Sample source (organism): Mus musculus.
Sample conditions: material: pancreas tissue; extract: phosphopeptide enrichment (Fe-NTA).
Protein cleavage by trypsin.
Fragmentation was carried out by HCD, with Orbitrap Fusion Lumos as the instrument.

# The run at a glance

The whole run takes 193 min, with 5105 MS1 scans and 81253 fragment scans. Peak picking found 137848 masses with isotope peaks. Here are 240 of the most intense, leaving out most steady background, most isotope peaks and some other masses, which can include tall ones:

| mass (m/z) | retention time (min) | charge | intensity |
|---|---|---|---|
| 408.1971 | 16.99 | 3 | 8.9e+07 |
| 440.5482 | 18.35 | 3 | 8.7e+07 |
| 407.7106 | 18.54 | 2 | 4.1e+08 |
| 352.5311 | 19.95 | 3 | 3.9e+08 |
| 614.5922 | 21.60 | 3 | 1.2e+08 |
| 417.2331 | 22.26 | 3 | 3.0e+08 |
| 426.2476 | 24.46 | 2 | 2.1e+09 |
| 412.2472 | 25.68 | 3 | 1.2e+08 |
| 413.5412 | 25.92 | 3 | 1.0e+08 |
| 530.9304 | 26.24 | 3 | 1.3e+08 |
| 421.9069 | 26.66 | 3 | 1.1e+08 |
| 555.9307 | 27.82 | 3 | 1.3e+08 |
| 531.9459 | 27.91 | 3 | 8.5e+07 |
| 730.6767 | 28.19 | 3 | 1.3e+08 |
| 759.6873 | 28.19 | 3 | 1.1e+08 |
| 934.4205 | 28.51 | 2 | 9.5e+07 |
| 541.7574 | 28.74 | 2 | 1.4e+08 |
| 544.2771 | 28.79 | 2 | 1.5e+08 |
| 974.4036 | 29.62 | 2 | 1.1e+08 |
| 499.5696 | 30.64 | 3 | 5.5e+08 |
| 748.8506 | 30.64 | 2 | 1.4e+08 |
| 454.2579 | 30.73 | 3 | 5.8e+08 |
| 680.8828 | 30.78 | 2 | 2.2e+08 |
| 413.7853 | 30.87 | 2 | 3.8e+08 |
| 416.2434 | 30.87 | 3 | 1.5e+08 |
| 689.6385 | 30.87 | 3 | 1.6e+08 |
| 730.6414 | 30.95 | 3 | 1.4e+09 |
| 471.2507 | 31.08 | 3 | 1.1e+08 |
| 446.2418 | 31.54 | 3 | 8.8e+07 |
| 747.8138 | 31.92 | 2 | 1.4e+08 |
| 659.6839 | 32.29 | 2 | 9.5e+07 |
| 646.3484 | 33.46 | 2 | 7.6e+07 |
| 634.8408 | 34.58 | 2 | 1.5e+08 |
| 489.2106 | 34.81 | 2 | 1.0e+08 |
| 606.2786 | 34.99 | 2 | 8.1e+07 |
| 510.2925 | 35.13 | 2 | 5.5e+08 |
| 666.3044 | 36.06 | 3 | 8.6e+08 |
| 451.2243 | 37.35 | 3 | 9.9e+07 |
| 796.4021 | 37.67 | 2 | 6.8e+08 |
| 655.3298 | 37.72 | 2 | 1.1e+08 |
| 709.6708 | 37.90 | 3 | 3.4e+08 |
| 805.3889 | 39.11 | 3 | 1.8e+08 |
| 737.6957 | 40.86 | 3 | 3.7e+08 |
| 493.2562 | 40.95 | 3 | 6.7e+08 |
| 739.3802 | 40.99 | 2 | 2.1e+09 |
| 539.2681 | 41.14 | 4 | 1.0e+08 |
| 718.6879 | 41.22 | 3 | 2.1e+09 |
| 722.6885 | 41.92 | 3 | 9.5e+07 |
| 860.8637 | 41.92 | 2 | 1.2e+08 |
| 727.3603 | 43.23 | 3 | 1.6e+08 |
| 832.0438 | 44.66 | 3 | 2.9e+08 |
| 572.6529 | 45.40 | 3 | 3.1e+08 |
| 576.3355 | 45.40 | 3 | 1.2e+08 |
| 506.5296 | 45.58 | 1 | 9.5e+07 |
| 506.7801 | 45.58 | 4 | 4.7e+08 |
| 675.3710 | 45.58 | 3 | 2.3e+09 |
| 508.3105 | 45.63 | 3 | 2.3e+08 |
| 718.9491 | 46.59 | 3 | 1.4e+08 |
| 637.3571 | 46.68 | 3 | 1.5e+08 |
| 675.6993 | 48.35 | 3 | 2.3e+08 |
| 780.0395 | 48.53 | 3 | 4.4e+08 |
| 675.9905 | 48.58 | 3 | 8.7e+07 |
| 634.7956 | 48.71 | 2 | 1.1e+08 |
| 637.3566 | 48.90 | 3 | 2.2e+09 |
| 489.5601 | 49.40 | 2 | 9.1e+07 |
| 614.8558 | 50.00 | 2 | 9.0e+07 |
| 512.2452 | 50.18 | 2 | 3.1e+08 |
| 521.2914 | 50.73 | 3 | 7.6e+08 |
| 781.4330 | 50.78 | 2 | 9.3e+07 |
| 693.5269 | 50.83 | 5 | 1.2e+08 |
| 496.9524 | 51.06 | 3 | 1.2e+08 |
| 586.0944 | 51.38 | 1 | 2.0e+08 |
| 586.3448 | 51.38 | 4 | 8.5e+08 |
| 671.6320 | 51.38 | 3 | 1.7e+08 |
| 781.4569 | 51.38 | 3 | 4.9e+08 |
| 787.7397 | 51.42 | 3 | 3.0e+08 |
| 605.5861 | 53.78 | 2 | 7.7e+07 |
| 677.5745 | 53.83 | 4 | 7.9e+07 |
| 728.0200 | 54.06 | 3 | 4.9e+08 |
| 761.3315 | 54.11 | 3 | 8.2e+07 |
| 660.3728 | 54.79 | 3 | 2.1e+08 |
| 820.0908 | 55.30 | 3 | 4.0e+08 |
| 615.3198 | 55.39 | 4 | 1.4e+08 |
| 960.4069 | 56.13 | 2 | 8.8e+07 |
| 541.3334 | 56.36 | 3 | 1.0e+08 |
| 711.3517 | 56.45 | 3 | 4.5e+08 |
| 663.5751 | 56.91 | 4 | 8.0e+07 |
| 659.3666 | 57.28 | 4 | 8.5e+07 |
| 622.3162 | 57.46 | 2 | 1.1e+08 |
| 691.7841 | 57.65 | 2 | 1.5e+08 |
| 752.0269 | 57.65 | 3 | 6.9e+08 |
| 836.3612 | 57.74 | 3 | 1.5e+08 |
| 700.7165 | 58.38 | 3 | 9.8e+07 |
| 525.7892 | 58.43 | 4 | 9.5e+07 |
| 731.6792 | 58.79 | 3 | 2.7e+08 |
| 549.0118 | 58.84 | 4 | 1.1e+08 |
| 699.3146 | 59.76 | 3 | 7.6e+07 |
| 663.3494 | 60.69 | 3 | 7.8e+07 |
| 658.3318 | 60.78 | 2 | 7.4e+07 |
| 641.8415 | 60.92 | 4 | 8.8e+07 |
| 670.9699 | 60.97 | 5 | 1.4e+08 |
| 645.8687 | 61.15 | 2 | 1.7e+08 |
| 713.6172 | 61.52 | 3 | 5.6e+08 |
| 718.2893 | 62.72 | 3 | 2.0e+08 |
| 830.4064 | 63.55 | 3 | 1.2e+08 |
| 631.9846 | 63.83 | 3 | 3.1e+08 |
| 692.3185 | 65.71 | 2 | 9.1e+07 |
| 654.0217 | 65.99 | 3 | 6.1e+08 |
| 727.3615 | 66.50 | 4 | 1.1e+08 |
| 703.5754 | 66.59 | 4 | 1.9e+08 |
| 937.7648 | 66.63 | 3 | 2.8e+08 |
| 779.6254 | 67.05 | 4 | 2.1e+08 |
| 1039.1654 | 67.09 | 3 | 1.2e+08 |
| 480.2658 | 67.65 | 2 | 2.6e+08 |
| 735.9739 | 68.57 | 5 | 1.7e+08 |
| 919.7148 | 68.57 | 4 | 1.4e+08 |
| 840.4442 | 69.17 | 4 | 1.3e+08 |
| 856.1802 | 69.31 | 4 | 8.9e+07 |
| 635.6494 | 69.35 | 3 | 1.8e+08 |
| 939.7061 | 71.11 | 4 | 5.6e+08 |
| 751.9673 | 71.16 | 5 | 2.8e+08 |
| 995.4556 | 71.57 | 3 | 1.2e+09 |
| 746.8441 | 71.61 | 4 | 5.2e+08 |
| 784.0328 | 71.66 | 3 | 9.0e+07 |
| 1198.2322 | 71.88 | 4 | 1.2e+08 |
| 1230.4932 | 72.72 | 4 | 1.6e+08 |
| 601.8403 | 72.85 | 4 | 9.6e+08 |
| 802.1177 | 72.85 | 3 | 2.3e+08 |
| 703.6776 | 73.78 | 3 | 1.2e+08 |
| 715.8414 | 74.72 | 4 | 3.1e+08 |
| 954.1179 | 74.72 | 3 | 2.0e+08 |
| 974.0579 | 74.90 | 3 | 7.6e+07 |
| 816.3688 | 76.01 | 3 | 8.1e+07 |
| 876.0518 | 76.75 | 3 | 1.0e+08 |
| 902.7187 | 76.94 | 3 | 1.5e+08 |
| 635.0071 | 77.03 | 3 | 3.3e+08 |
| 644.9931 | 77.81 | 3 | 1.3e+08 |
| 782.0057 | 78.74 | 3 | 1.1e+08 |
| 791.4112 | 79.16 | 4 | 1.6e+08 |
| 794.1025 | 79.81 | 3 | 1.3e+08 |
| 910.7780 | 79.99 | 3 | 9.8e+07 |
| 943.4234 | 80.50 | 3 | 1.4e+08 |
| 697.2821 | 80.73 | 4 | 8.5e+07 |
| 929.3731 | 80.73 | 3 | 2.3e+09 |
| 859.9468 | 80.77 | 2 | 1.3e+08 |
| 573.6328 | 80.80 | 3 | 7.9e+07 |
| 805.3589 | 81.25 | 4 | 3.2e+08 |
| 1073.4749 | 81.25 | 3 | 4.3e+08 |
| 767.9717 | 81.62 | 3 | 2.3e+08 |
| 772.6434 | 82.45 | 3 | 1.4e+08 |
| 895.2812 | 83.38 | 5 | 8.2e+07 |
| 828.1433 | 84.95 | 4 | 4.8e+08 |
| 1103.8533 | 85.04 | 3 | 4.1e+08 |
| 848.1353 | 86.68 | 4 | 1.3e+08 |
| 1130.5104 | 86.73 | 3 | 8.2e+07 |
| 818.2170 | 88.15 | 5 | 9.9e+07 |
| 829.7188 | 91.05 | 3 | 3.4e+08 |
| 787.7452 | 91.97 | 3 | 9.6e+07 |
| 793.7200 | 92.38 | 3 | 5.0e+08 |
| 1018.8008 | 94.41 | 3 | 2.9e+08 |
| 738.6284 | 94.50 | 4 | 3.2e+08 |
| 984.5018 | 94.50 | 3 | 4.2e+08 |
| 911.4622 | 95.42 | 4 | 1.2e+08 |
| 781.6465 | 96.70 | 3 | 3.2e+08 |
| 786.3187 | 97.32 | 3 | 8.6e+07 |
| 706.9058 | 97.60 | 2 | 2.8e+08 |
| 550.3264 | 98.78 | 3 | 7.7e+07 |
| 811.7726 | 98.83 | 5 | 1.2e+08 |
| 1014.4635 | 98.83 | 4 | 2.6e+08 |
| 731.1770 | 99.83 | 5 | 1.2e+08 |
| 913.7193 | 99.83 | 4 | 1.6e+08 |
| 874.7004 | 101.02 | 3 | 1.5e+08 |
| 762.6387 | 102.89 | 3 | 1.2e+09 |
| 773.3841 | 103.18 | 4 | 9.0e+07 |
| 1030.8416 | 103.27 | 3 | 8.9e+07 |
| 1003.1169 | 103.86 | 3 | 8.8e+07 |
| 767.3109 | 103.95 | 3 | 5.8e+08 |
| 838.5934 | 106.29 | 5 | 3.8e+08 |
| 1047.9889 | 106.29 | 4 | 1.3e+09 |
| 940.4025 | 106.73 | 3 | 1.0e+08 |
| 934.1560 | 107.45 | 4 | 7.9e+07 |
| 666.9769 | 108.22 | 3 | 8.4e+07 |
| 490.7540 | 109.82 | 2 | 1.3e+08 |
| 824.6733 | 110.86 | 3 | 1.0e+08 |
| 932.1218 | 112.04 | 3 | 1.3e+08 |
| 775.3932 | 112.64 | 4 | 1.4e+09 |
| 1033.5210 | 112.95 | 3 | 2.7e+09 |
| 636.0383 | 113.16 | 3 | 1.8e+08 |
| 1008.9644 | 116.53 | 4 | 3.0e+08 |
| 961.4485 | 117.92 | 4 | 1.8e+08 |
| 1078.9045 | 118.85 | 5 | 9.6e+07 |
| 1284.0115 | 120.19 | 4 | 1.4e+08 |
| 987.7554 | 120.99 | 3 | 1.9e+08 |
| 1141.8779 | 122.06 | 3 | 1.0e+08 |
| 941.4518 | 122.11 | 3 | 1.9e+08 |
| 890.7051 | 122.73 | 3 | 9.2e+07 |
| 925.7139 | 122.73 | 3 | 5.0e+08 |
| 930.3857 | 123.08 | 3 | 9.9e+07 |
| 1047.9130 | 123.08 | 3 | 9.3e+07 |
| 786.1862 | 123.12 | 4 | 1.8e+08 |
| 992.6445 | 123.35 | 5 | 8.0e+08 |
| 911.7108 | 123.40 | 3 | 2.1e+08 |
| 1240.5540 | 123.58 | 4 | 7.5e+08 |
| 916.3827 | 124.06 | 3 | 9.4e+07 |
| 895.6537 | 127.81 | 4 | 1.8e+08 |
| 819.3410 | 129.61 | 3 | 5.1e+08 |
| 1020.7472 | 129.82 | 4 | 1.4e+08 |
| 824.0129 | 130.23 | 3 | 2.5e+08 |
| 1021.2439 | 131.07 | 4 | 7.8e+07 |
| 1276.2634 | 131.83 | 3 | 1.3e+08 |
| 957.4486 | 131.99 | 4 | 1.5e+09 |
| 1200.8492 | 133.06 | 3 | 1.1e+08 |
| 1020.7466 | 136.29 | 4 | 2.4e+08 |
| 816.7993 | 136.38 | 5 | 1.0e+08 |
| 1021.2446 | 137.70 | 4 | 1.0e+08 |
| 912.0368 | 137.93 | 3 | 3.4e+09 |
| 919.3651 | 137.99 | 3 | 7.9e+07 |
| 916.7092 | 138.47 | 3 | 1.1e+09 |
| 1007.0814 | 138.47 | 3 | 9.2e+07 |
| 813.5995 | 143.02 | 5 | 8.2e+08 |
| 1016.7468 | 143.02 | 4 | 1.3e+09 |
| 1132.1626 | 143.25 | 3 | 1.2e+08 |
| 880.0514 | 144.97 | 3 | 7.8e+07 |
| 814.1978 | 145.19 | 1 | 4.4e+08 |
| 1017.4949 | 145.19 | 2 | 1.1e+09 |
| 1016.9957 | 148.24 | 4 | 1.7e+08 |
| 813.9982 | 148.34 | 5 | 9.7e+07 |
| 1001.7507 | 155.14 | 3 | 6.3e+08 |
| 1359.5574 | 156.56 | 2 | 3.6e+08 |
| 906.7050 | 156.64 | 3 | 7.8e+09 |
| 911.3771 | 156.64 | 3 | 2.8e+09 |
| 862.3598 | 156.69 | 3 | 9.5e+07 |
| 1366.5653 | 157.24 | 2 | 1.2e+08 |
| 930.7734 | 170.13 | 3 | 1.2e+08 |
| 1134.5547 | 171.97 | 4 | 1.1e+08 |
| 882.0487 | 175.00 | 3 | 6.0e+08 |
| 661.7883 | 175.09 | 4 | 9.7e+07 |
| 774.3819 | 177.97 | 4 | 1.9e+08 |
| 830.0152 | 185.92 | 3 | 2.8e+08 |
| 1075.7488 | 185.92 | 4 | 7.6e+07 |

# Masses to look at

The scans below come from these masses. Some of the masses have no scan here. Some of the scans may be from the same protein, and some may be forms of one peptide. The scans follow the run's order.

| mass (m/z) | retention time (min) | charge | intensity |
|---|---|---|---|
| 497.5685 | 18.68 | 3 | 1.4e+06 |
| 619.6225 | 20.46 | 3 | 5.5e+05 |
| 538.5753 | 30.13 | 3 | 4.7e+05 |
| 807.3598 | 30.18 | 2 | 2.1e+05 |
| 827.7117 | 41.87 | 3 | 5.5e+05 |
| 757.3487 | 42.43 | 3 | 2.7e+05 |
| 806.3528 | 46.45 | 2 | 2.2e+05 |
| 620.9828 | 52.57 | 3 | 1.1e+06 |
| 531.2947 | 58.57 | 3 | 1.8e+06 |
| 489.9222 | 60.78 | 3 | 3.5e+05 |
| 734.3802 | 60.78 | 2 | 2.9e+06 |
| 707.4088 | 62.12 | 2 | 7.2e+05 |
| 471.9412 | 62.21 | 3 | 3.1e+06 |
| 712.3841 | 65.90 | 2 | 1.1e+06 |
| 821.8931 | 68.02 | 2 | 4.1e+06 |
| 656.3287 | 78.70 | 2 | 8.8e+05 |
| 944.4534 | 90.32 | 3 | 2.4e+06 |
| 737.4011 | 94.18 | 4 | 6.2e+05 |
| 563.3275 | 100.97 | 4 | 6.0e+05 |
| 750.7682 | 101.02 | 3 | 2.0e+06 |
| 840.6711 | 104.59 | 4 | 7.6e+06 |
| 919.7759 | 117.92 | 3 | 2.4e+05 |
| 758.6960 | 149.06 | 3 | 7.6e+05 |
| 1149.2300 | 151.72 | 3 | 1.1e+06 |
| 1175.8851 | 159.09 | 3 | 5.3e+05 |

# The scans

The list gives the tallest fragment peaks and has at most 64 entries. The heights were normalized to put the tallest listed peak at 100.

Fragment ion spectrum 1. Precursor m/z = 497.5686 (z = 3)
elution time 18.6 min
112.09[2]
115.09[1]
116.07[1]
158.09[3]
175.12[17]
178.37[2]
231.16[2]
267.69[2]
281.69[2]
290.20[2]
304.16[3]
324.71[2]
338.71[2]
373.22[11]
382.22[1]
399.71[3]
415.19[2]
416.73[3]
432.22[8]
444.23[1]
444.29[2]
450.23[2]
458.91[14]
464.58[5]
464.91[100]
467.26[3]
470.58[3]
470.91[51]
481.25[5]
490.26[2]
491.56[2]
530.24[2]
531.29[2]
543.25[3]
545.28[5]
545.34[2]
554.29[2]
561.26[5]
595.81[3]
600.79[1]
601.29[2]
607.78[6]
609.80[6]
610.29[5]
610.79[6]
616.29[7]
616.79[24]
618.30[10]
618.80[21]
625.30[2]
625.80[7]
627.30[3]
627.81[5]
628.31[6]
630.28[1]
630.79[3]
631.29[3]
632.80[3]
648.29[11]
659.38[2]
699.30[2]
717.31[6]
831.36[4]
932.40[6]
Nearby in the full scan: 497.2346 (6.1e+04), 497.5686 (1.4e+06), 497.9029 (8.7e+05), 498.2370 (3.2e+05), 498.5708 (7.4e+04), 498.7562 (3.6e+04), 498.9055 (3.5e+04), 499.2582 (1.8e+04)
Annotation:
- y1, 175.12
- y2, 304.16
- y3, 432.22
- y4, 561.26
- y5, 648.29
- b1++, 231.16
- b2++, 281.69
- b3++, 338.71
- b6++, 530.24
- y1-NH3, 158.09
- y3-NH3, 415.19
- y4-H2O, 543.25
- y5-H2O, 630.28
- y6-H3PO4, 717.31
- y7-H3PO4, 831.36
- y8-H3PO4, 932.40
- b2-NH3, 545.34
- b3-NH3, 659.38
- b4-H3PO4++, 373.22
- b5-H3PO4++, 416.73
- b6-H3PO4++, 481.25
- b7-H3PO4++, 545.28
- b8-H3PO4++, 609.80
- precursor-H3PO4+++, 464.91
- precursor-H2O+++, 491.56
- imm R-NH3, 112.09
Peptide matches:
- (tmtpro)-RTNS(ph)SEQER 90%
- (tmtpro)-RTNSS(ph)EQER 10%

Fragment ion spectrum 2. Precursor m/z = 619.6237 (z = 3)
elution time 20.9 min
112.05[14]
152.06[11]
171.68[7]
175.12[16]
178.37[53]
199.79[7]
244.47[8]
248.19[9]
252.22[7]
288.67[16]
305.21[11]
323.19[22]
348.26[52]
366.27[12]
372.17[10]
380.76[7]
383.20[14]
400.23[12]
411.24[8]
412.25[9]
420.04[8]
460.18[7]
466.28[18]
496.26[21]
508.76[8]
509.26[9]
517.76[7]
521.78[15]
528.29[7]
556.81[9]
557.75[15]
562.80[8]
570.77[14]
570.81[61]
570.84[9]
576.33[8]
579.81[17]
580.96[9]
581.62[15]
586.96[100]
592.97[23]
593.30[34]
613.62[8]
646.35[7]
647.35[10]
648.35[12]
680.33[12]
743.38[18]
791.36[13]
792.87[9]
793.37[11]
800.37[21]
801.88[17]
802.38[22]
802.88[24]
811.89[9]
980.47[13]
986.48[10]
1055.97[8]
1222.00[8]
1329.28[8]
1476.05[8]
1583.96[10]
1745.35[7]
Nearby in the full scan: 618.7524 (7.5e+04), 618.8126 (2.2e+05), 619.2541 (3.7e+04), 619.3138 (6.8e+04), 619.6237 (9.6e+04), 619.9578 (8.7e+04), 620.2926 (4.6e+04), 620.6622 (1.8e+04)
Annotation:
- y1, 175.12
- y3, 400.23
- y4, 528.29
- y6, 743.38
- b2++, 288.67
- b3++, 372.17
- b6++, 557.75
- y3-NH3, 383.20
- b3-H3PO4++, 323.19
- b6-H3PO4++, 508.76
- b9-H3PO4++, 680.33
- precursor-H3PO4+++, 586.96
- precursor-H2O+++, 613.62
- tag ion, 305.21
- b6-H3PO4++ isotope, 509.26
Peptide matches:
- (tmtpro)-RDS(ph)QQDSQQPQR 99%

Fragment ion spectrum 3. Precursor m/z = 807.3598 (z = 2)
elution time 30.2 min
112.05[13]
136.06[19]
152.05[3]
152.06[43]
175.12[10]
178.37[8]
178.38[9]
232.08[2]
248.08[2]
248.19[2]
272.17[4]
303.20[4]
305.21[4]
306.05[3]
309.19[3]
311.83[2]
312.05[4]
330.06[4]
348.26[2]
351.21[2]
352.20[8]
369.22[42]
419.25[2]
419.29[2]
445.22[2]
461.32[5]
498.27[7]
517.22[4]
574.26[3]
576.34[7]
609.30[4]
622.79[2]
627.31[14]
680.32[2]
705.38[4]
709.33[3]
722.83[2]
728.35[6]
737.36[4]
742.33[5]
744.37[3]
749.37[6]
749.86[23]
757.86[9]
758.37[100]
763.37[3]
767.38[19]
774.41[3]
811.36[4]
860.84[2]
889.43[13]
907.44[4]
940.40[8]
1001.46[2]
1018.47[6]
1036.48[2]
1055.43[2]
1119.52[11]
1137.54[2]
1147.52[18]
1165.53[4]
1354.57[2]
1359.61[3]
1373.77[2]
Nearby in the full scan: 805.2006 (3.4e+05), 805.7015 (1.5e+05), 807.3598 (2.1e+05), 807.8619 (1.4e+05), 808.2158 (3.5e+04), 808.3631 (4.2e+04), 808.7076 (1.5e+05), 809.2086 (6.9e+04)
Annotation:
- y1, 175.12
- y2, 272.17
- y3, 369.22
- y4, 498.27
- y5, 627.31
- y6, 742.33
- b1, 461.32
- b2, 576.34
- b3, 705.38
- y3-H2O, 351.21
- y3-NH3, 352.20
- y5-H2O, 609.30
- y7-H3PO4, 811.36
- y8-H3PO4, 940.40
- y9-H3PO4, 1055.43
- b4-H3PO4, 774.41
- b5-H3PO4, 889.43
- b5-H3PO4++, 445.22
- b6-H3PO4, 1018.47
- b7-H3PO4, 1147.52
- b7-H3PO4++, 574.26
- b8-H3PO4++, 622.79
- precursor-H3PO4++, 758.37
- tag ion, 305.21
Peptide matches:
- (tmtpro)-RDES(ph)DEEPPR 99%

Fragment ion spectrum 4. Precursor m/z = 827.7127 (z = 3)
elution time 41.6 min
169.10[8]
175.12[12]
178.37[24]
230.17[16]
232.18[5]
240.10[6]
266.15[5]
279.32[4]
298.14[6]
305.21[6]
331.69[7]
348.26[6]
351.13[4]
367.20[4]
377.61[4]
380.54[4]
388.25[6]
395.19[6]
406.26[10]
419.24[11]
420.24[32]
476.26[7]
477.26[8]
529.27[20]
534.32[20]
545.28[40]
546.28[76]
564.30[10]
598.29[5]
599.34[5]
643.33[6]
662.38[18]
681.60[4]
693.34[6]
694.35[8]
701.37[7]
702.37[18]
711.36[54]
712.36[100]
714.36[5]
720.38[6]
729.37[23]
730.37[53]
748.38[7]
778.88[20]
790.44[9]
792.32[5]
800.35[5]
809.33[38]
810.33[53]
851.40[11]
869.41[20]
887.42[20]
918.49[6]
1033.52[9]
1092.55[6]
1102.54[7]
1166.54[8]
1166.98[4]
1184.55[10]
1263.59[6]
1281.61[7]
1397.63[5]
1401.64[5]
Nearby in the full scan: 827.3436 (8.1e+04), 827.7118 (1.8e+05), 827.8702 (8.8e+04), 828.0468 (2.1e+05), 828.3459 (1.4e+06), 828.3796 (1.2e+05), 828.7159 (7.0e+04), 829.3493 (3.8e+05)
Annotation:
- y1, 175.12
- y4, 529.27
- y8, 887.42
- y11, 1184.55
- y12, 1281.61
- b1, 406.26
- b2, 534.32
- b3, 662.38
- b4, 790.44
- b5, 918.49
- b6, 1033.52
- y5-H2O, 598.29
- y8-H2O, 869.41
- y11-H2O, 1166.54
- y12-H2O, 1263.59
- b7-H3PO4, 1102.54
- tag ion, 305.21
Peptide matches:
- (tmtpro)-TQQQQDS(ph)PPAEPSSSPQER 98%

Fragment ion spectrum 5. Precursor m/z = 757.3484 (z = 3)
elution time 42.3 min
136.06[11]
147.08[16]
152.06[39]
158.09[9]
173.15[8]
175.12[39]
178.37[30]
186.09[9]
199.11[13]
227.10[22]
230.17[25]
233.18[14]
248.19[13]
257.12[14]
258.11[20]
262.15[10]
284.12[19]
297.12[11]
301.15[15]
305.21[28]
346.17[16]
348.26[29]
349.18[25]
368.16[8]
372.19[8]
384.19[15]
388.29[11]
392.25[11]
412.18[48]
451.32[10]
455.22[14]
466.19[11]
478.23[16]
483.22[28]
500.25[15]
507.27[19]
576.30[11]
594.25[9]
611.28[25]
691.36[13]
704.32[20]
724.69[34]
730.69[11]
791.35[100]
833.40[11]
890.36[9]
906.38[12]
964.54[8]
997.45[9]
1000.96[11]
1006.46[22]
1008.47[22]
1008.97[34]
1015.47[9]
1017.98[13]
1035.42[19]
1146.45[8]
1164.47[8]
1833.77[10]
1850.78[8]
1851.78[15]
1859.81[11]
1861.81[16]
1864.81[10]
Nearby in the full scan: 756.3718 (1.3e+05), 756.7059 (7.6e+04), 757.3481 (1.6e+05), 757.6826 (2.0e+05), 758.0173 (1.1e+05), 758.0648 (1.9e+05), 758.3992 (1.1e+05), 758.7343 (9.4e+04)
Annotation:
- y1, 175.12
- y2, 262.15
- y3, 349.18
- y4, 478.23
- y6, 704.32
- y7, 791.35
- y8, 906.38
- y9, 1035.42
- y10, 1164.47
- b1, 392.25
- b2, 507.27
- y1-NH3, 158.09
- y10-H2O, 1146.45
- y12-H3PO4++, 833.40
- b3-H3PO4, 576.30
- b7-H3PO4++, 691.36
- precursor-H3PO4+++, 724.69
- tag ion, 305.21
Peptide matches:
- (tmtpro)-SDS(ph)K(tmtpro)EEDSPEESSR 99%

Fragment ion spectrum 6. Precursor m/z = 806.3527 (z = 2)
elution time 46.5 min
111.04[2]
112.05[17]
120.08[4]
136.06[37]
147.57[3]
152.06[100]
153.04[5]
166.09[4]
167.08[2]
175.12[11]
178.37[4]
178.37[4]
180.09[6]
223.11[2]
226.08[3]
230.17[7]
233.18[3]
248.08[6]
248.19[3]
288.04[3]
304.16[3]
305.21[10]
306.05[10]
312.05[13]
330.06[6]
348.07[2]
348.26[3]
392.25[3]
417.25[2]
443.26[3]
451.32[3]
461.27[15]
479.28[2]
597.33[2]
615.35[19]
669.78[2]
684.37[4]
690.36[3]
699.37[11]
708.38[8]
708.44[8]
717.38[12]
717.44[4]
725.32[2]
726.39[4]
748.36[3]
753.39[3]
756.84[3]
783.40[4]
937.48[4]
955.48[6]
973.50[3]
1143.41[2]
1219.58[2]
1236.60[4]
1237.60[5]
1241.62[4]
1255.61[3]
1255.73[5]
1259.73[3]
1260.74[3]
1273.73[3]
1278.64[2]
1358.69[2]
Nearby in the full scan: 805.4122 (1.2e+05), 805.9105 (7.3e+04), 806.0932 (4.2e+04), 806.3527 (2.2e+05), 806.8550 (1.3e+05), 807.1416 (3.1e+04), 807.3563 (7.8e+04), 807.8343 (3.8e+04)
Annotation:
- y1, 175.12
- y2, 304.16
- y3, 417.25
- y5, 615.35
- b1, 392.25
- y5-H2O, 597.33
- y6-H3PO4, 684.37
- y9-H3PO4, 955.48
- b2-H3PO4, 461.27
- b4-H2O, 725.32
- tag ion, 305.21
Peptide matches:
- (tmtpro)-SS(ph)PSSS(ph)PTLER 85%
- (tmtpro)-SS(ph)PS(ph)SSPTLER 10%

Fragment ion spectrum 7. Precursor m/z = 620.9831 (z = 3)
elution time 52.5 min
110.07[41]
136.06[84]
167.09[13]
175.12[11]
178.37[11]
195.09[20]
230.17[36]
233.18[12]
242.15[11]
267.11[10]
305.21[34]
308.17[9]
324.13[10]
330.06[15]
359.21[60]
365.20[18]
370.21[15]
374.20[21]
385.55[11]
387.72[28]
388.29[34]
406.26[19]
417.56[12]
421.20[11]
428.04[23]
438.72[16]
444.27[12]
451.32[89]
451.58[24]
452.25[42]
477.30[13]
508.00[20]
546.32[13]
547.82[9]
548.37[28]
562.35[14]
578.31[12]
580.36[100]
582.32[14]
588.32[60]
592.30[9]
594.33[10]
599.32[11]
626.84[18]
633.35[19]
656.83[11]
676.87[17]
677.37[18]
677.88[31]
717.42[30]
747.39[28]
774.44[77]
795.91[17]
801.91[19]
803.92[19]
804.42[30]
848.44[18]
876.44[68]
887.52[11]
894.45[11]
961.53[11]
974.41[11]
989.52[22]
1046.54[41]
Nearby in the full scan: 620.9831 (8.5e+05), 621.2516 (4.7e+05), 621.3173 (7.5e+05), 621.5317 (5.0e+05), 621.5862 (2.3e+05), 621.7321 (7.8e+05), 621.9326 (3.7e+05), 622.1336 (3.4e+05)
Annotation:
- y1, 451.32
- y2, 580.36
- y3, 717.42
- y3++, 359.21
- y4, 774.44
- y4++, 387.72
- y5, 887.52
- y5++, 444.27
- b1, 406.26
- b2, 477.30
- b6, 974.41
- y2-H2O, 562.35
- b3-H3PO4, 546.32
- b4-H3PO4, 633.35
- b5-H3PO4, 747.39
- b6-H3PO4, 876.44
- b7-H3PO4, 989.52
- b8-H3PO4, 1046.54
- b9-H3PO4++, 592.30
- b10-H3PO4++, 656.83
- precursor-H3PO4+++, 588.32
- internal GH-CO, 167.09
- internal GH, 195.09
- internal HE, 267.11
- internal IGH, 308.17
- internal GHE, 324.13
- imm H, 110.07
- tag ion, 305.21
Peptide matches:
- (tmtpro)-TAS(ph)SNEIGHEK(tmtpro) 70%
- (tmtpro)-TASS(ph)NEIGHEK(tmtpro) 25%

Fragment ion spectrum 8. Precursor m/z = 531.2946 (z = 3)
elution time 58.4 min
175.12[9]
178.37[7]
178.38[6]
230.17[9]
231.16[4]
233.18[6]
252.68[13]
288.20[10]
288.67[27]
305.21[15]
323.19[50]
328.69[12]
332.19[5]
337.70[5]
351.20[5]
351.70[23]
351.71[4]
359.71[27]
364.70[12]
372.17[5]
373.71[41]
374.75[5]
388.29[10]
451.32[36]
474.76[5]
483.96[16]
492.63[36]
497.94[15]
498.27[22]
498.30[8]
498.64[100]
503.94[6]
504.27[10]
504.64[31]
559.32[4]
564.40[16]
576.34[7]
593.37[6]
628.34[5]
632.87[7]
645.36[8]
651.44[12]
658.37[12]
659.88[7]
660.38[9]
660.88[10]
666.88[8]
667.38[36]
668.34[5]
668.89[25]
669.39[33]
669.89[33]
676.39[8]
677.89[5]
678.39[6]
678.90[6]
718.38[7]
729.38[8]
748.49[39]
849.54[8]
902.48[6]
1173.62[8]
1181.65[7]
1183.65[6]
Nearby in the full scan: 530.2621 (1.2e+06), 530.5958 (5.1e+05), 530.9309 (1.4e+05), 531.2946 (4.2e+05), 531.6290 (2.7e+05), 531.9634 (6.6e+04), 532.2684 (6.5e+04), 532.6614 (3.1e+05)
Annotation:
- y1, 451.32
- y2, 564.40
- y3, 651.44
- y4, 748.49
- y4++, 374.75
- y5, 849.54
- b1++, 231.16
- b2, 576.34
- b2++, 288.67
- b3++, 372.17
- b2-NH3, 559.32
- b3-H3PO4, 645.36
- b3-H3PO4++, 323.19
- b4-H3PO4++, 373.71
- precursor-H3PO4+++, 498.64
- tag ion, 305.21
Peptide matches:
- (tmtpro)-RDS(ph)TPSLK(tmtpro) 98%

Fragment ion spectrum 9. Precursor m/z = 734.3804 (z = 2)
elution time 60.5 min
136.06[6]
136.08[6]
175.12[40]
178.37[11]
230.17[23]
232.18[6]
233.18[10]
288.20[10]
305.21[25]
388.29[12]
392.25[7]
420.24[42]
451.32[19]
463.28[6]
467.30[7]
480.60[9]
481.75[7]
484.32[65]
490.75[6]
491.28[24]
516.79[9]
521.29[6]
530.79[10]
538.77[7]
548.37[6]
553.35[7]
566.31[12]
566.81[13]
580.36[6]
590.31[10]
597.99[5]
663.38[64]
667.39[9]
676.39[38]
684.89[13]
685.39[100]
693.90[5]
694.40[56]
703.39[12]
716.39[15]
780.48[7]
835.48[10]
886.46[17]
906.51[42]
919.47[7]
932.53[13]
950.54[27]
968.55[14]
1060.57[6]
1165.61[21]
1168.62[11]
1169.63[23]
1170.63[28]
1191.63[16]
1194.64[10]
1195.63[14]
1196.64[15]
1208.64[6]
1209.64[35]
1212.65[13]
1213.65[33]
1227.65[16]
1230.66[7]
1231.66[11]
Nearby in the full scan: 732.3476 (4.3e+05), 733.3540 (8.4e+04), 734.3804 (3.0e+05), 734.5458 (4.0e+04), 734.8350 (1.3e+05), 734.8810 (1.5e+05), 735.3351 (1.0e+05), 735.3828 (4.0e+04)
Annotation:
- y1, 175.12
- y2, 288.20
- y4, 484.32
- b1, 420.24
- b2, 491.28
- b4, 716.39
- y4-NH3, 467.30
- y5-H3PO4, 553.35
- y9-H3PO4, 950.54
- b6-H3PO4, 886.46
- a1, 392.25
- a2, 463.28
- precursor-H3PO4++, 685.39
- tag ion, 305.21
Peptide matches:
- (tmtpro)-DAPQTS(ph)PVLR 95%

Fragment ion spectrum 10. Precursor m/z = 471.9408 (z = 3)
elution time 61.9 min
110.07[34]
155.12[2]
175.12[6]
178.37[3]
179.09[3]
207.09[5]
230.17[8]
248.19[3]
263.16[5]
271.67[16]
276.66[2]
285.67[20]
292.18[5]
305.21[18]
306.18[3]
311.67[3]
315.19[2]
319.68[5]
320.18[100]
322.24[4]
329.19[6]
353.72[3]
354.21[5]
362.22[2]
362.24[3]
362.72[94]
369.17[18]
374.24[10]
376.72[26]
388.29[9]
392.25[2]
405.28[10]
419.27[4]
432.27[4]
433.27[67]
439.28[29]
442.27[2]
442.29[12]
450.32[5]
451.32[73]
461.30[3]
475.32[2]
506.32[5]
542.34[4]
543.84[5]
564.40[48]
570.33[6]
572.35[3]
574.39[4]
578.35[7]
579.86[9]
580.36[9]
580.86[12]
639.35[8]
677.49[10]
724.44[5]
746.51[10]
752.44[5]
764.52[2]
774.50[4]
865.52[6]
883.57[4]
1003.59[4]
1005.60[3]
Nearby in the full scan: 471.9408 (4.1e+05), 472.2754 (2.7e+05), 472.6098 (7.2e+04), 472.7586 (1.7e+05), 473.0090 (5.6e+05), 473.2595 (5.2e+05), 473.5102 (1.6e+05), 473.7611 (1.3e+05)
Annotation:
- y1, 451.32
- y2, 564.40
- y3, 677.49
- b2, 433.27
- b3, 570.33
- b3++, 285.67
- b4++, 369.17
- y4-H3PO4, 746.51
- y5-H3PO4, 883.57
- y5-H3PO4++, 442.29
- b3-H2O++, 276.66
- b4-H3PO4, 639.35
- b4-H3PO4++, 320.18
- b5-H3PO4, 752.44
- b5-H3PO4++, 376.72
- b6-H3PO4, 865.52
- a2, 405.28
- a3, 542.34
- precursor-H3PO4+++, 439.28
- imm H, 110.07
- tag ion, 305.21
Peptide matches:
- (tmtpro)-AGHS(ph)LIK(tmtpro) 95%

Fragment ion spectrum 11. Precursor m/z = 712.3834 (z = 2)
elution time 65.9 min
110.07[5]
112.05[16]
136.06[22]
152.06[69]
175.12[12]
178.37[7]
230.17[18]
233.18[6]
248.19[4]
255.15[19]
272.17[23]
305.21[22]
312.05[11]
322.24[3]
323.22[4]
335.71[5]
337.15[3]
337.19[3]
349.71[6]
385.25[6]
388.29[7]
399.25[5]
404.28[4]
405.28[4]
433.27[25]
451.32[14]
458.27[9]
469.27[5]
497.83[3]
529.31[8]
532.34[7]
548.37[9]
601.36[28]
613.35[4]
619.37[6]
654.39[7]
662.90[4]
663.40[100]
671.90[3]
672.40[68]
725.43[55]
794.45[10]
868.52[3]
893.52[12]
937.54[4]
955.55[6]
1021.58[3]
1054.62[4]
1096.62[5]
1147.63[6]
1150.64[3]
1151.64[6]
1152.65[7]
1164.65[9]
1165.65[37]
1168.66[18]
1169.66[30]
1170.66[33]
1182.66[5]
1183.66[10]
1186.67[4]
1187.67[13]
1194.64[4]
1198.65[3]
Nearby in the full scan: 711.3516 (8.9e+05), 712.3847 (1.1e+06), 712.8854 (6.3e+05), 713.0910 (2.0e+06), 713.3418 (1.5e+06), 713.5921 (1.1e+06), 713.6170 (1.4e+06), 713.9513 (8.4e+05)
Annotation:
- y1, 175.12
- y2, 272.17
- y4, 458.27
- y5, 529.31
- y7, 725.43
- b1, 433.27
- b2, 532.34
- y2-NH3, 255.15
- y8-H3PO4, 794.45
- y9-H3PO4, 893.52
- b3-H3PO4, 601.36
- b6-H3PO4, 868.52
- b7-H3PO4, 955.55
- b8-H3PO4, 1054.62
- a1, 405.28
- precursor-H3PO4++, 663.40
- tag ion, 305.21
Peptide matches:
- (tmtpro)-QVS(ph)PVASVPR 99%

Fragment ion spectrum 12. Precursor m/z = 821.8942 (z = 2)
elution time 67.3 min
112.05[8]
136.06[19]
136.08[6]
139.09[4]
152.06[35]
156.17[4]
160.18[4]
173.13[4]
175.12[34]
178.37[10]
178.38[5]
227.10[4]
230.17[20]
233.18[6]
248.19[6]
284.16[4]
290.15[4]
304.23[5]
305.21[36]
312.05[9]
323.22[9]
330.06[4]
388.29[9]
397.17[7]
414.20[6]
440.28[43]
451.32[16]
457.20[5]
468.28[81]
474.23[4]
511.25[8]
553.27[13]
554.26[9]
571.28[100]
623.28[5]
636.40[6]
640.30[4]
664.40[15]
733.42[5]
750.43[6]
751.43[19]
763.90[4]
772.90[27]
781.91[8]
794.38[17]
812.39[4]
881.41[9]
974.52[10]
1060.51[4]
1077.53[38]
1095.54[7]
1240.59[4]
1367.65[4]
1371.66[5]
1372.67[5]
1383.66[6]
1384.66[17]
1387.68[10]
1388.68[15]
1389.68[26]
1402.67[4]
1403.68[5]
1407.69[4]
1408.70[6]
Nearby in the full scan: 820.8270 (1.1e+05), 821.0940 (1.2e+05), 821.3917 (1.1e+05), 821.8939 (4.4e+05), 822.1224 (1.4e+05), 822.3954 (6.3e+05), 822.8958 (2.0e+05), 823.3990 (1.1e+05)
Annotation:
- y1, 175.12
- y2, 290.15
- y4, 474.23
- y5, 571.28
- b1, 468.28
- b3, 664.40
- b4, 751.43
- y4-NH3, 457.20
- y5-H2O, 553.27
- y5-NH3, 554.26
- y6-H3PO4, 640.30
- y8-H3PO4, 794.38
- y9-H3PO4, 881.41
- y11-H3PO4, 1077.53
- b4-H2O, 733.42
- b7-H3PO4, 974.52
- a1, 440.28
- a3, 636.40
- precursor-H3PO4++, 772.90
- internal PVS, 284.16
- internal PPSD, 397.17
- imm Y, 136.08
- tag ion, 305.21
Peptide matches:
- (tmtpro)-YPVSPGS(ph)PPSDR 99%

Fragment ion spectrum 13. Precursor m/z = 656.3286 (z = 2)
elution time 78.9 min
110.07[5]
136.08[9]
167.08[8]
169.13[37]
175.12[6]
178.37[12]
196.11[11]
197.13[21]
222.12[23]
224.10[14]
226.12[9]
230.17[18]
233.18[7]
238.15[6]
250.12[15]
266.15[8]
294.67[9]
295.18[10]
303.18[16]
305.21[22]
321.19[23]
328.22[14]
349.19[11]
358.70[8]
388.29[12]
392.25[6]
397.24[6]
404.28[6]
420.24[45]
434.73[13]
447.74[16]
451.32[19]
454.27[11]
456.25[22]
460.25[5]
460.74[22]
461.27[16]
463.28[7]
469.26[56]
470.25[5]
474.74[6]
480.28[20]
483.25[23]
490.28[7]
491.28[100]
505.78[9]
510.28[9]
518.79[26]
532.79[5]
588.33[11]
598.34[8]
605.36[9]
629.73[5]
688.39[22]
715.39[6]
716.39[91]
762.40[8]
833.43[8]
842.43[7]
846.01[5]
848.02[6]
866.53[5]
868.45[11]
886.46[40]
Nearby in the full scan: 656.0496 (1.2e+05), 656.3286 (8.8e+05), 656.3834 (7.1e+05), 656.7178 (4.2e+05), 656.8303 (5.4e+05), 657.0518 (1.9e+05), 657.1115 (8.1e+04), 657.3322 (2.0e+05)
Against scan 9, the neutral mass is about 156.10 Da lighter. Shared peaks include scan 9's b1, b2 and b4. Moved by the same mass: that scan's y4 to 328.22 (y3 here).
Annotation:
- y3, 328.22
- b1, 420.24
- b2, 491.28
- b3, 588.33
- b4, 716.39
- y4-H3PO4, 397.24
- b6-H3PO4, 886.46
- a1, 392.25
- a2, 463.28
- a4, 688.39
- tag ion, 305.21
Peptide matches:
- (tmtpro)-DAPQTS(ph)PVL 95%

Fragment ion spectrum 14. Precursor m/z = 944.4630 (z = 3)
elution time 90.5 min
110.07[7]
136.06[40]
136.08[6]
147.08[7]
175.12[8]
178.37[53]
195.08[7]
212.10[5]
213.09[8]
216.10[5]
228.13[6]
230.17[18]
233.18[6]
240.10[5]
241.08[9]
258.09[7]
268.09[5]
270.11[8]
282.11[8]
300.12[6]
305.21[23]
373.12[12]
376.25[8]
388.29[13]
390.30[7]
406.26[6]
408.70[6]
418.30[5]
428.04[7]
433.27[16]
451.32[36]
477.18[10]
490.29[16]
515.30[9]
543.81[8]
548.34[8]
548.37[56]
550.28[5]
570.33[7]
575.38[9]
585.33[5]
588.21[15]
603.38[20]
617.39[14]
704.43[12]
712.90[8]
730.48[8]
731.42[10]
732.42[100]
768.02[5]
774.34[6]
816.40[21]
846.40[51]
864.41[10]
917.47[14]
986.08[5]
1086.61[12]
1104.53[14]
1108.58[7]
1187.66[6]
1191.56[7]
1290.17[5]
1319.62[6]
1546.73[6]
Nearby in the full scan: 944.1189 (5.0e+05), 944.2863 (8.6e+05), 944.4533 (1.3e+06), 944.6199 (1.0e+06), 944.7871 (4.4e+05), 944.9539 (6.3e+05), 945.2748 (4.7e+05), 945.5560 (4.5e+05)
Annotation:
- y1, 451.32
- y2, 548.37
- b1, 376.25
- b2, 490.29
- b3, 603.38
- b4, 732.42
- b7, 1104.53
- b8, 1191.56
- b9, 1319.62
- y3-H3PO4, 617.39
- y4-H3PO4, 730.48
- y7-H3PO4++, 515.30
- y8-H3PO4, 1086.61
- y8-H3PO4++, 543.81
- y9-H3PO4, 1187.66
- a3, 575.38
- a4, 704.43
- internal GPD, 270.11
- internal PDS-H2O, 282.11
- internal PDS, 300.12
- internal PC(cam)D, 373.12
- internal PC(cam)DSQ, 588.21
- tag ion, 305.21
Peptide matches:
- (tmtpro)-ANIEPC(cam)DSQVQTGPDSLS(ph)PK(tmtpro) 98%

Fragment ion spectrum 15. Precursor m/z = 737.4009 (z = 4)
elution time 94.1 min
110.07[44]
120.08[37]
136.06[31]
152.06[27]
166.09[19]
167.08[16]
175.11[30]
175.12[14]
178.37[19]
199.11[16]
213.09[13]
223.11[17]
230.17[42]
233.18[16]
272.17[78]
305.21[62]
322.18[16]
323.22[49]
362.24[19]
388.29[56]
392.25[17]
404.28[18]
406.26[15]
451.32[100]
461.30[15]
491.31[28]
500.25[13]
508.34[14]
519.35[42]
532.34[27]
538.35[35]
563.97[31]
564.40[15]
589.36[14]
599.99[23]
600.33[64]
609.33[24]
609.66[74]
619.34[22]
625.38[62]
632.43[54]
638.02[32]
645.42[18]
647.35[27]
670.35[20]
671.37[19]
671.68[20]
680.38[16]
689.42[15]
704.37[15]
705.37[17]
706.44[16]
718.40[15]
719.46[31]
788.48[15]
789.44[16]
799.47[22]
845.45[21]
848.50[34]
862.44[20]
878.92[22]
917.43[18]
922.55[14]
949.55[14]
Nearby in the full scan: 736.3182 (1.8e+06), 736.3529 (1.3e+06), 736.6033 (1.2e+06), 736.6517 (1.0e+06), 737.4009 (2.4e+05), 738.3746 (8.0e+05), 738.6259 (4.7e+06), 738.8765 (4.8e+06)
Annotation:
- y1, 451.32
- y2, 538.35
- y3, 625.38
- y6, 922.55
- b1, 406.26
- b2, 519.35
- b3, 632.43
- b4, 719.46
- b5, 848.50
- b6, 949.55
- y10-H3PO4++, 799.47
- tag ion, 305.21
Peptide matches:
- (tmtpro)-TLLSETSSQSSK(tmtpro)S(ph)PSLSSK(tmtpro) 50%
- (tmtpro)-TLLSETSSQSS(ph)K(tmtpro)SPSLSSK(tmtpro) 25%
- (tmtpro)-TLLSETSSQS(ph)SK(tmtpro)SPSLSSK(tmtpro) 15%

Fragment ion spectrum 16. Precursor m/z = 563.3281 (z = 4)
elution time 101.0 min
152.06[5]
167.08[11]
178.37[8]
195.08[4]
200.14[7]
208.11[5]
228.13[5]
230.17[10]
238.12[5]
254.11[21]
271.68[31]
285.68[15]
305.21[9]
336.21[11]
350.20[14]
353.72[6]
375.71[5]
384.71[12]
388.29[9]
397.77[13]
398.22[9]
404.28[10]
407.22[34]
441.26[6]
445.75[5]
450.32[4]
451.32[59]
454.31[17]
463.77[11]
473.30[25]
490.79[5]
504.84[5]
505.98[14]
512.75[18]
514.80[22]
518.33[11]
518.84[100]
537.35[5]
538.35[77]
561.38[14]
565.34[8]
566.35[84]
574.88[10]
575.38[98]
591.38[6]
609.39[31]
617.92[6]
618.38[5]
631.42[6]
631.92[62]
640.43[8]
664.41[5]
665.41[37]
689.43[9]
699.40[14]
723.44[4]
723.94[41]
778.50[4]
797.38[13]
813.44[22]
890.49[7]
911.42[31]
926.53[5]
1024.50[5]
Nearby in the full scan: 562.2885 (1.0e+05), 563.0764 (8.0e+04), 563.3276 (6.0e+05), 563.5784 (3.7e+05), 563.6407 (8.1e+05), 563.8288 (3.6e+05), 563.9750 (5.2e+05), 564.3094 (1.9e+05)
Annotation:
- y1, 451.32
- y2, 538.35
- y3, 609.39
- y4++, 353.72
- b2++, 397.77
- b3++, 454.31
- b4++, 518.84
- b5++, 575.38
- b6++, 631.92
- b7++, 689.43
- y3-H2O, 591.38
- y6-H3PO4, 890.49
- y6-H3PO4++, 445.75
- b8-H3PO4++, 723.94
- tag ion, 305.21
Peptide matches:
- (tmtpro)-GK(tmtpro)IEILDS(ph)PASK(tmtpro) 99%

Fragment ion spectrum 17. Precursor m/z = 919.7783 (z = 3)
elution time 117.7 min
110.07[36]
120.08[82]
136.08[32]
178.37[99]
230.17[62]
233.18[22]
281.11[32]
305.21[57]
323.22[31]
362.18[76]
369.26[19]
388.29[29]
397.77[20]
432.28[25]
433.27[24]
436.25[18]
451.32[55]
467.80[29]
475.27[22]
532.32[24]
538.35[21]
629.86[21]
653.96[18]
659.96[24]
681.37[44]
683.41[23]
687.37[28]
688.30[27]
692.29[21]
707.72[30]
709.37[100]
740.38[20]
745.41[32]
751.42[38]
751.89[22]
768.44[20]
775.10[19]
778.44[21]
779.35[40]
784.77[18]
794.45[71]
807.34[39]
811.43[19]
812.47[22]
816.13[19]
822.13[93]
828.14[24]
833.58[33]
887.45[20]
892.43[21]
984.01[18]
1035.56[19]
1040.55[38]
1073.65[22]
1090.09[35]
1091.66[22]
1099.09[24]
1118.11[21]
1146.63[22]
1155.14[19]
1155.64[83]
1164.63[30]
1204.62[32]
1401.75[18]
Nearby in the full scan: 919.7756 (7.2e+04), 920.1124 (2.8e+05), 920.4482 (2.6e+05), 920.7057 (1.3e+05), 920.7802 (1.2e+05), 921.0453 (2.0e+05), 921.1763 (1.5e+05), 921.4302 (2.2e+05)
Annotation: no ion series assigned
Peptide matches: none found

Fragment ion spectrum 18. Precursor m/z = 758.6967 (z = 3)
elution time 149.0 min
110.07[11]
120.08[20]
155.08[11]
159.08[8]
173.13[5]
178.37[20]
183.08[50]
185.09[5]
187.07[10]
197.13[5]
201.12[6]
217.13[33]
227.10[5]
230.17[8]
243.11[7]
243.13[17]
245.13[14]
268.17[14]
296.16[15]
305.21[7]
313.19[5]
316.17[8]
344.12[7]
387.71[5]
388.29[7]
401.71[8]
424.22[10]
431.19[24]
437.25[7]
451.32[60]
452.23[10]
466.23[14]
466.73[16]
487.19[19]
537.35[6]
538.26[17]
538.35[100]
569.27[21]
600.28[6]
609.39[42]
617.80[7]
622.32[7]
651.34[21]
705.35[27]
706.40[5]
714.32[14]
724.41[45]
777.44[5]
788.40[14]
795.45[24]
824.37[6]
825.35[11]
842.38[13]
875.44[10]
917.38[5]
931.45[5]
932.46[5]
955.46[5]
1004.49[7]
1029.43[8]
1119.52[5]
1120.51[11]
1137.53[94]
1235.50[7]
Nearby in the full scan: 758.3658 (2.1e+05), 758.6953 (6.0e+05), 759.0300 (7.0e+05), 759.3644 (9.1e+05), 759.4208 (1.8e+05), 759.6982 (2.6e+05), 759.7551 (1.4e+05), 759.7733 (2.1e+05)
Annotation:
- y1, 451.32
- y2, 538.35
- y3, 609.39
- y4, 724.41
- y5, 795.45
- b10, 1235.50
- y4-H2O, 706.40
- y5-H2O, 777.44
- y14-NH3++, 932.46
- b2-H3PO4, 183.08
- b3-H3PO4, 296.16
- b4-H3PO4, 424.22
- b5-H3PO4, 538.26
- b7-H3PO4, 788.40
- b8-H3PO4, 875.44
- b10-H3PO4, 1137.53
- b10-H3PO4++, 569.27
- b11-H3PO4++, 617.80
- internal AS, 159.08
- internal AD, 187.07
- internal PF-CO, 217.13
- internal QN, 243.11
- internal PF, 245.13
- internal AIQ, 313.19
- internal PFA, 316.17
- internal DPFA, 431.19
- internal HSFD, 487.19
- imm H, 110.07
- imm F, 120.08
- tag ion, 305.21
Peptide matches:
- (ac)-S(ph)AIQNLHSFDPFADASK(tmtpro) 99%

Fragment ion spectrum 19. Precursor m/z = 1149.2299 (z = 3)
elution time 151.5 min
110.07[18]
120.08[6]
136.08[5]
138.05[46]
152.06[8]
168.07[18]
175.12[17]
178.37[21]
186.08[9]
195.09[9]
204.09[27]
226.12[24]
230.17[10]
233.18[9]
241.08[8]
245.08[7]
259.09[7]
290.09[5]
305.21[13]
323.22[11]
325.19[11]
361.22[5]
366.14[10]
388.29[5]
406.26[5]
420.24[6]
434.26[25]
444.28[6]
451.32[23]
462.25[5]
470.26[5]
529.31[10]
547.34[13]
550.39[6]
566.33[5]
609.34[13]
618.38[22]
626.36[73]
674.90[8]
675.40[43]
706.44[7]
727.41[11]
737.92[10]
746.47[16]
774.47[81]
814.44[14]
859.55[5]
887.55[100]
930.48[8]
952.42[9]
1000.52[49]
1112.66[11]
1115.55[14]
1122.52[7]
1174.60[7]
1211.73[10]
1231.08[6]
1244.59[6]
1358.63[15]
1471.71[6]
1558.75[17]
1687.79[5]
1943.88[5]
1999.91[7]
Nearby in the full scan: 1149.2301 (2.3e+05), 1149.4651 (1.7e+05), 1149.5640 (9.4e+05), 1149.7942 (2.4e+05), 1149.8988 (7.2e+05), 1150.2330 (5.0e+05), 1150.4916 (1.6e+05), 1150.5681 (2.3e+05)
Annotation:
- y1, 175.12
- y3, 361.22
- y5, 529.31
- y6, 626.36
- y7, 727.41
- y8, 814.44
- y9, 1000.52
- y10, 1115.55
- y11, 1244.59
- y12, 1358.63
- y13, 1471.71
- y14, 1558.75
- y15, 1687.79
- b1, 434.26
- b2, 547.34
- b3, 618.38
- b4, 675.40
- b5, 774.47
- b6, 887.55
- b8, 1112.66
- b9, 1211.73
- b10++, 674.90
- y6-NH3, 609.34
- y18-H3PO4, 1999.91
- y22-H3PO4++, 1231.08
- b12-H3PO4++, 737.92
- b19-H3PO4++, 1174.60
- a1, 406.26
- a5, 746.47
- a6, 859.55
- internal HG, 195.09
- internal PQ, 226.12
- internal ED, 245.08
- internal PQV, 325.19
- internal PQVH, 462.25
- imm H, 110.07
- tag ion, 305.21
Peptide matches:
- (tmtpro)-ELAGVLPQVHGS(ph)WESLNEDWSTPPASVR 99%

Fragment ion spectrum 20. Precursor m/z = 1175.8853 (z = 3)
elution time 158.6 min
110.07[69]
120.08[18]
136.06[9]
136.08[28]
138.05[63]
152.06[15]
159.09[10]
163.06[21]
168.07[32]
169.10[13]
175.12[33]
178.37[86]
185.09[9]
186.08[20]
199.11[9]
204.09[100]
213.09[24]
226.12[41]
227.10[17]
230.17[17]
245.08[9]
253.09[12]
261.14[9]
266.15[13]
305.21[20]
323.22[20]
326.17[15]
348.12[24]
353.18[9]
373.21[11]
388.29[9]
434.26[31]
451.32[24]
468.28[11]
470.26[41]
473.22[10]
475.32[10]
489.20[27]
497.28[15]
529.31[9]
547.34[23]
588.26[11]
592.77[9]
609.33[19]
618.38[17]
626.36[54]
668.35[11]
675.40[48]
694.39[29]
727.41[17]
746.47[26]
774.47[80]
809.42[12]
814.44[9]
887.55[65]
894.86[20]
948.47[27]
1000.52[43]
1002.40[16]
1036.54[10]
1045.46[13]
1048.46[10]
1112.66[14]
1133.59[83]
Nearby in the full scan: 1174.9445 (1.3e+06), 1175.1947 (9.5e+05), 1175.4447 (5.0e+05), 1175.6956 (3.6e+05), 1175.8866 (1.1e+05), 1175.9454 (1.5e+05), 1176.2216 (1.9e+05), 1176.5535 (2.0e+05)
Compared with scan 19, the neutral mass is about 79.97 Da heavier. Recurring here: that scan's b6, b8, y1, y5, y6, y7, y8 and y9.
Annotation:
- y1, 175.12
- y5, 529.31
- y6, 626.36
- y7, 727.41
- y8, 814.44
- y9, 1000.52
- b1, 434.26
- b2, 547.34
- b3, 618.38
- b4, 675.40
- b5, 774.47
- b6, 887.55
- b8, 1112.66
- y6-NH3, 609.33
- a5, 746.47
- internal PPA, 266.15
- internal PPAS, 353.18
- imm H, 110.07
- imm W, 159.09
- tag ion, 305.21
Peptide matches:
- (tmtpro)-ELAGVLPQVHGS(ph)WES(ph)LNEDWSTPPASVR 90%

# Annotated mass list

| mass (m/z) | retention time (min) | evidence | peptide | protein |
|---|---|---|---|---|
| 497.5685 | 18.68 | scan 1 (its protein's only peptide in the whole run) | (tmtpro)-RTNS(ph)SEQER (site uncertain) | Wdr37 (rests on one peptide) |
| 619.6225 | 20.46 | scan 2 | (tmtpro)-RDS(ph)QQDSQQPQR | RIKEN cDNA 2900026A02 gene (A0A1B0GR85) |
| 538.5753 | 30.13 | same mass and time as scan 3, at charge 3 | (tmtpro)-RDES(ph)DEEPPR | RIKEN cDNA 2900026A02 gene (A0A1B0GR85) |
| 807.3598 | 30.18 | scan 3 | (tmtpro)-RDES(ph)DEEPPR | RIKEN cDNA 2900026A02 gene (A0A1B0GR85) |
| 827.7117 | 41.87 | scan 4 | (tmtpro)-TQQQQDS(ph)PPAEPSSSPQER | RIKEN cDNA 2900026A02 gene (A0A1B0GR85) |
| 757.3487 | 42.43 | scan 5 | (tmtpro)-SDS(ph)K(tmtpro)EEDSPEESSR | Nopchap1 |
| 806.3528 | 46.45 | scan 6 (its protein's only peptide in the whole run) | (tmtpro)-SS(ph)PSSS(ph)PTLER (site uncertain) | Pcdh18 (rests on one peptide) |
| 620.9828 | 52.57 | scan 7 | (tmtpro)-TAS(ph)SNEIGHEK(tmtpro) (site uncertain) | RIKEN cDNA 2900026A02 gene (A0A1B0GR85) |
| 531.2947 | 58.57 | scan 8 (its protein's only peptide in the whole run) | (tmtpro)-RDS(ph)TPSLK(tmtpro) | Ldlrap1 (rests on one peptide) |
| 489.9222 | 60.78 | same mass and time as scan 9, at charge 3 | (tmtpro)-DAPQTS(ph)PVLR | RIKEN cDNA 2900026A02 gene (A0A1B0GR85) |
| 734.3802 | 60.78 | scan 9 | (tmtpro)-DAPQTS(ph)PVLR | RIKEN cDNA 2900026A02 gene (A0A1B0GR85) |
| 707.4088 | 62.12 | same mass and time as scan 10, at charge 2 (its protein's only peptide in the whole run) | (tmtpro)-AGHS(ph)LIK(tmtpro) | Myo1b (rests on one peptide) |
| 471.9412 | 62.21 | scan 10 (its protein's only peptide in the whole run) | (tmtpro)-AGHS(ph)LIK(tmtpro) | Myo1b (rests on one peptide) |
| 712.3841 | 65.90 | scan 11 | (tmtpro)-QVS(ph)PVASVPR | RIKEN cDNA 2900026A02 gene (A0A1B0GR85) |
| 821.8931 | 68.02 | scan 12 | (tmtpro)-YPVSPGS(ph)PPSDR | RIKEN cDNA 2900026A02 gene (A0A1B0GR85) |
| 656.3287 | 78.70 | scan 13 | (tmtpro)-DAPQTS(ph)PVL | RIKEN cDNA 2900026A02 gene (A0A1B0GR85) |
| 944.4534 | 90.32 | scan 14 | (tmtpro)-ANIEPC(cam)DSQVQTGPDSLS(ph)PK(tmtpro) | RIKEN cDNA 2900026A02 gene (A0A1B0GR85) |
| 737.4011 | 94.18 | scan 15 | (tmtpro)-TLLSETSSQSSK(tmtpro)S(ph)PSLSSK(tmtpro) (site uncertain) | Usp24 |
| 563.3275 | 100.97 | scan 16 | (tmtpro)-GK(tmtpro)IEILDS(ph)PASK(tmtpro) | Nopchap1 |
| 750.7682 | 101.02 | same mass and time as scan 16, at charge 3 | (tmtpro)-GK(tmtpro)IEILDS(ph)PASK(tmtpro) | Nopchap1 |
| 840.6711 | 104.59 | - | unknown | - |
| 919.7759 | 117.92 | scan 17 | unknown | - |
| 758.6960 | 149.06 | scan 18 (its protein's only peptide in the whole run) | (ac)-S(ph)AIQNLHSFDPFADASK(tmtpro) | Eif1 (rests on one peptide) |
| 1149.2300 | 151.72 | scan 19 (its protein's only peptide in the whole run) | (tmtpro)-ELAGVLPQVHGS(ph)WESLNEDWSTPPASVR | Cdc42ep1 (rests on one peptide) |
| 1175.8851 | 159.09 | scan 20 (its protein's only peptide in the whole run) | (tmtpro)-ELAGVLPQVHGS(ph)WES(ph)LNEDWSTPPASVR | Cdc42ep1 (rests on one peptide) |

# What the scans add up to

- Scans 2, 3, 4, 7, 9, 11, 12, 13 and 14: 9 peptides of RIKEN cDNA 2900026A02 gene (2900026A02Rik, A0A1B0GR85). These scans cover residues 518-528, 863-882, 1127-1136, 1188-1206, 1325-1336, 1440-1461 and 1661-1670 of its 1767 residues.
- Scans 5 and 16: 2 peptides of NOP protein chaperone 1 (Nopchap1, Q9CX66). These scans cover residues 123-136 and 170-181 of its 185 residues.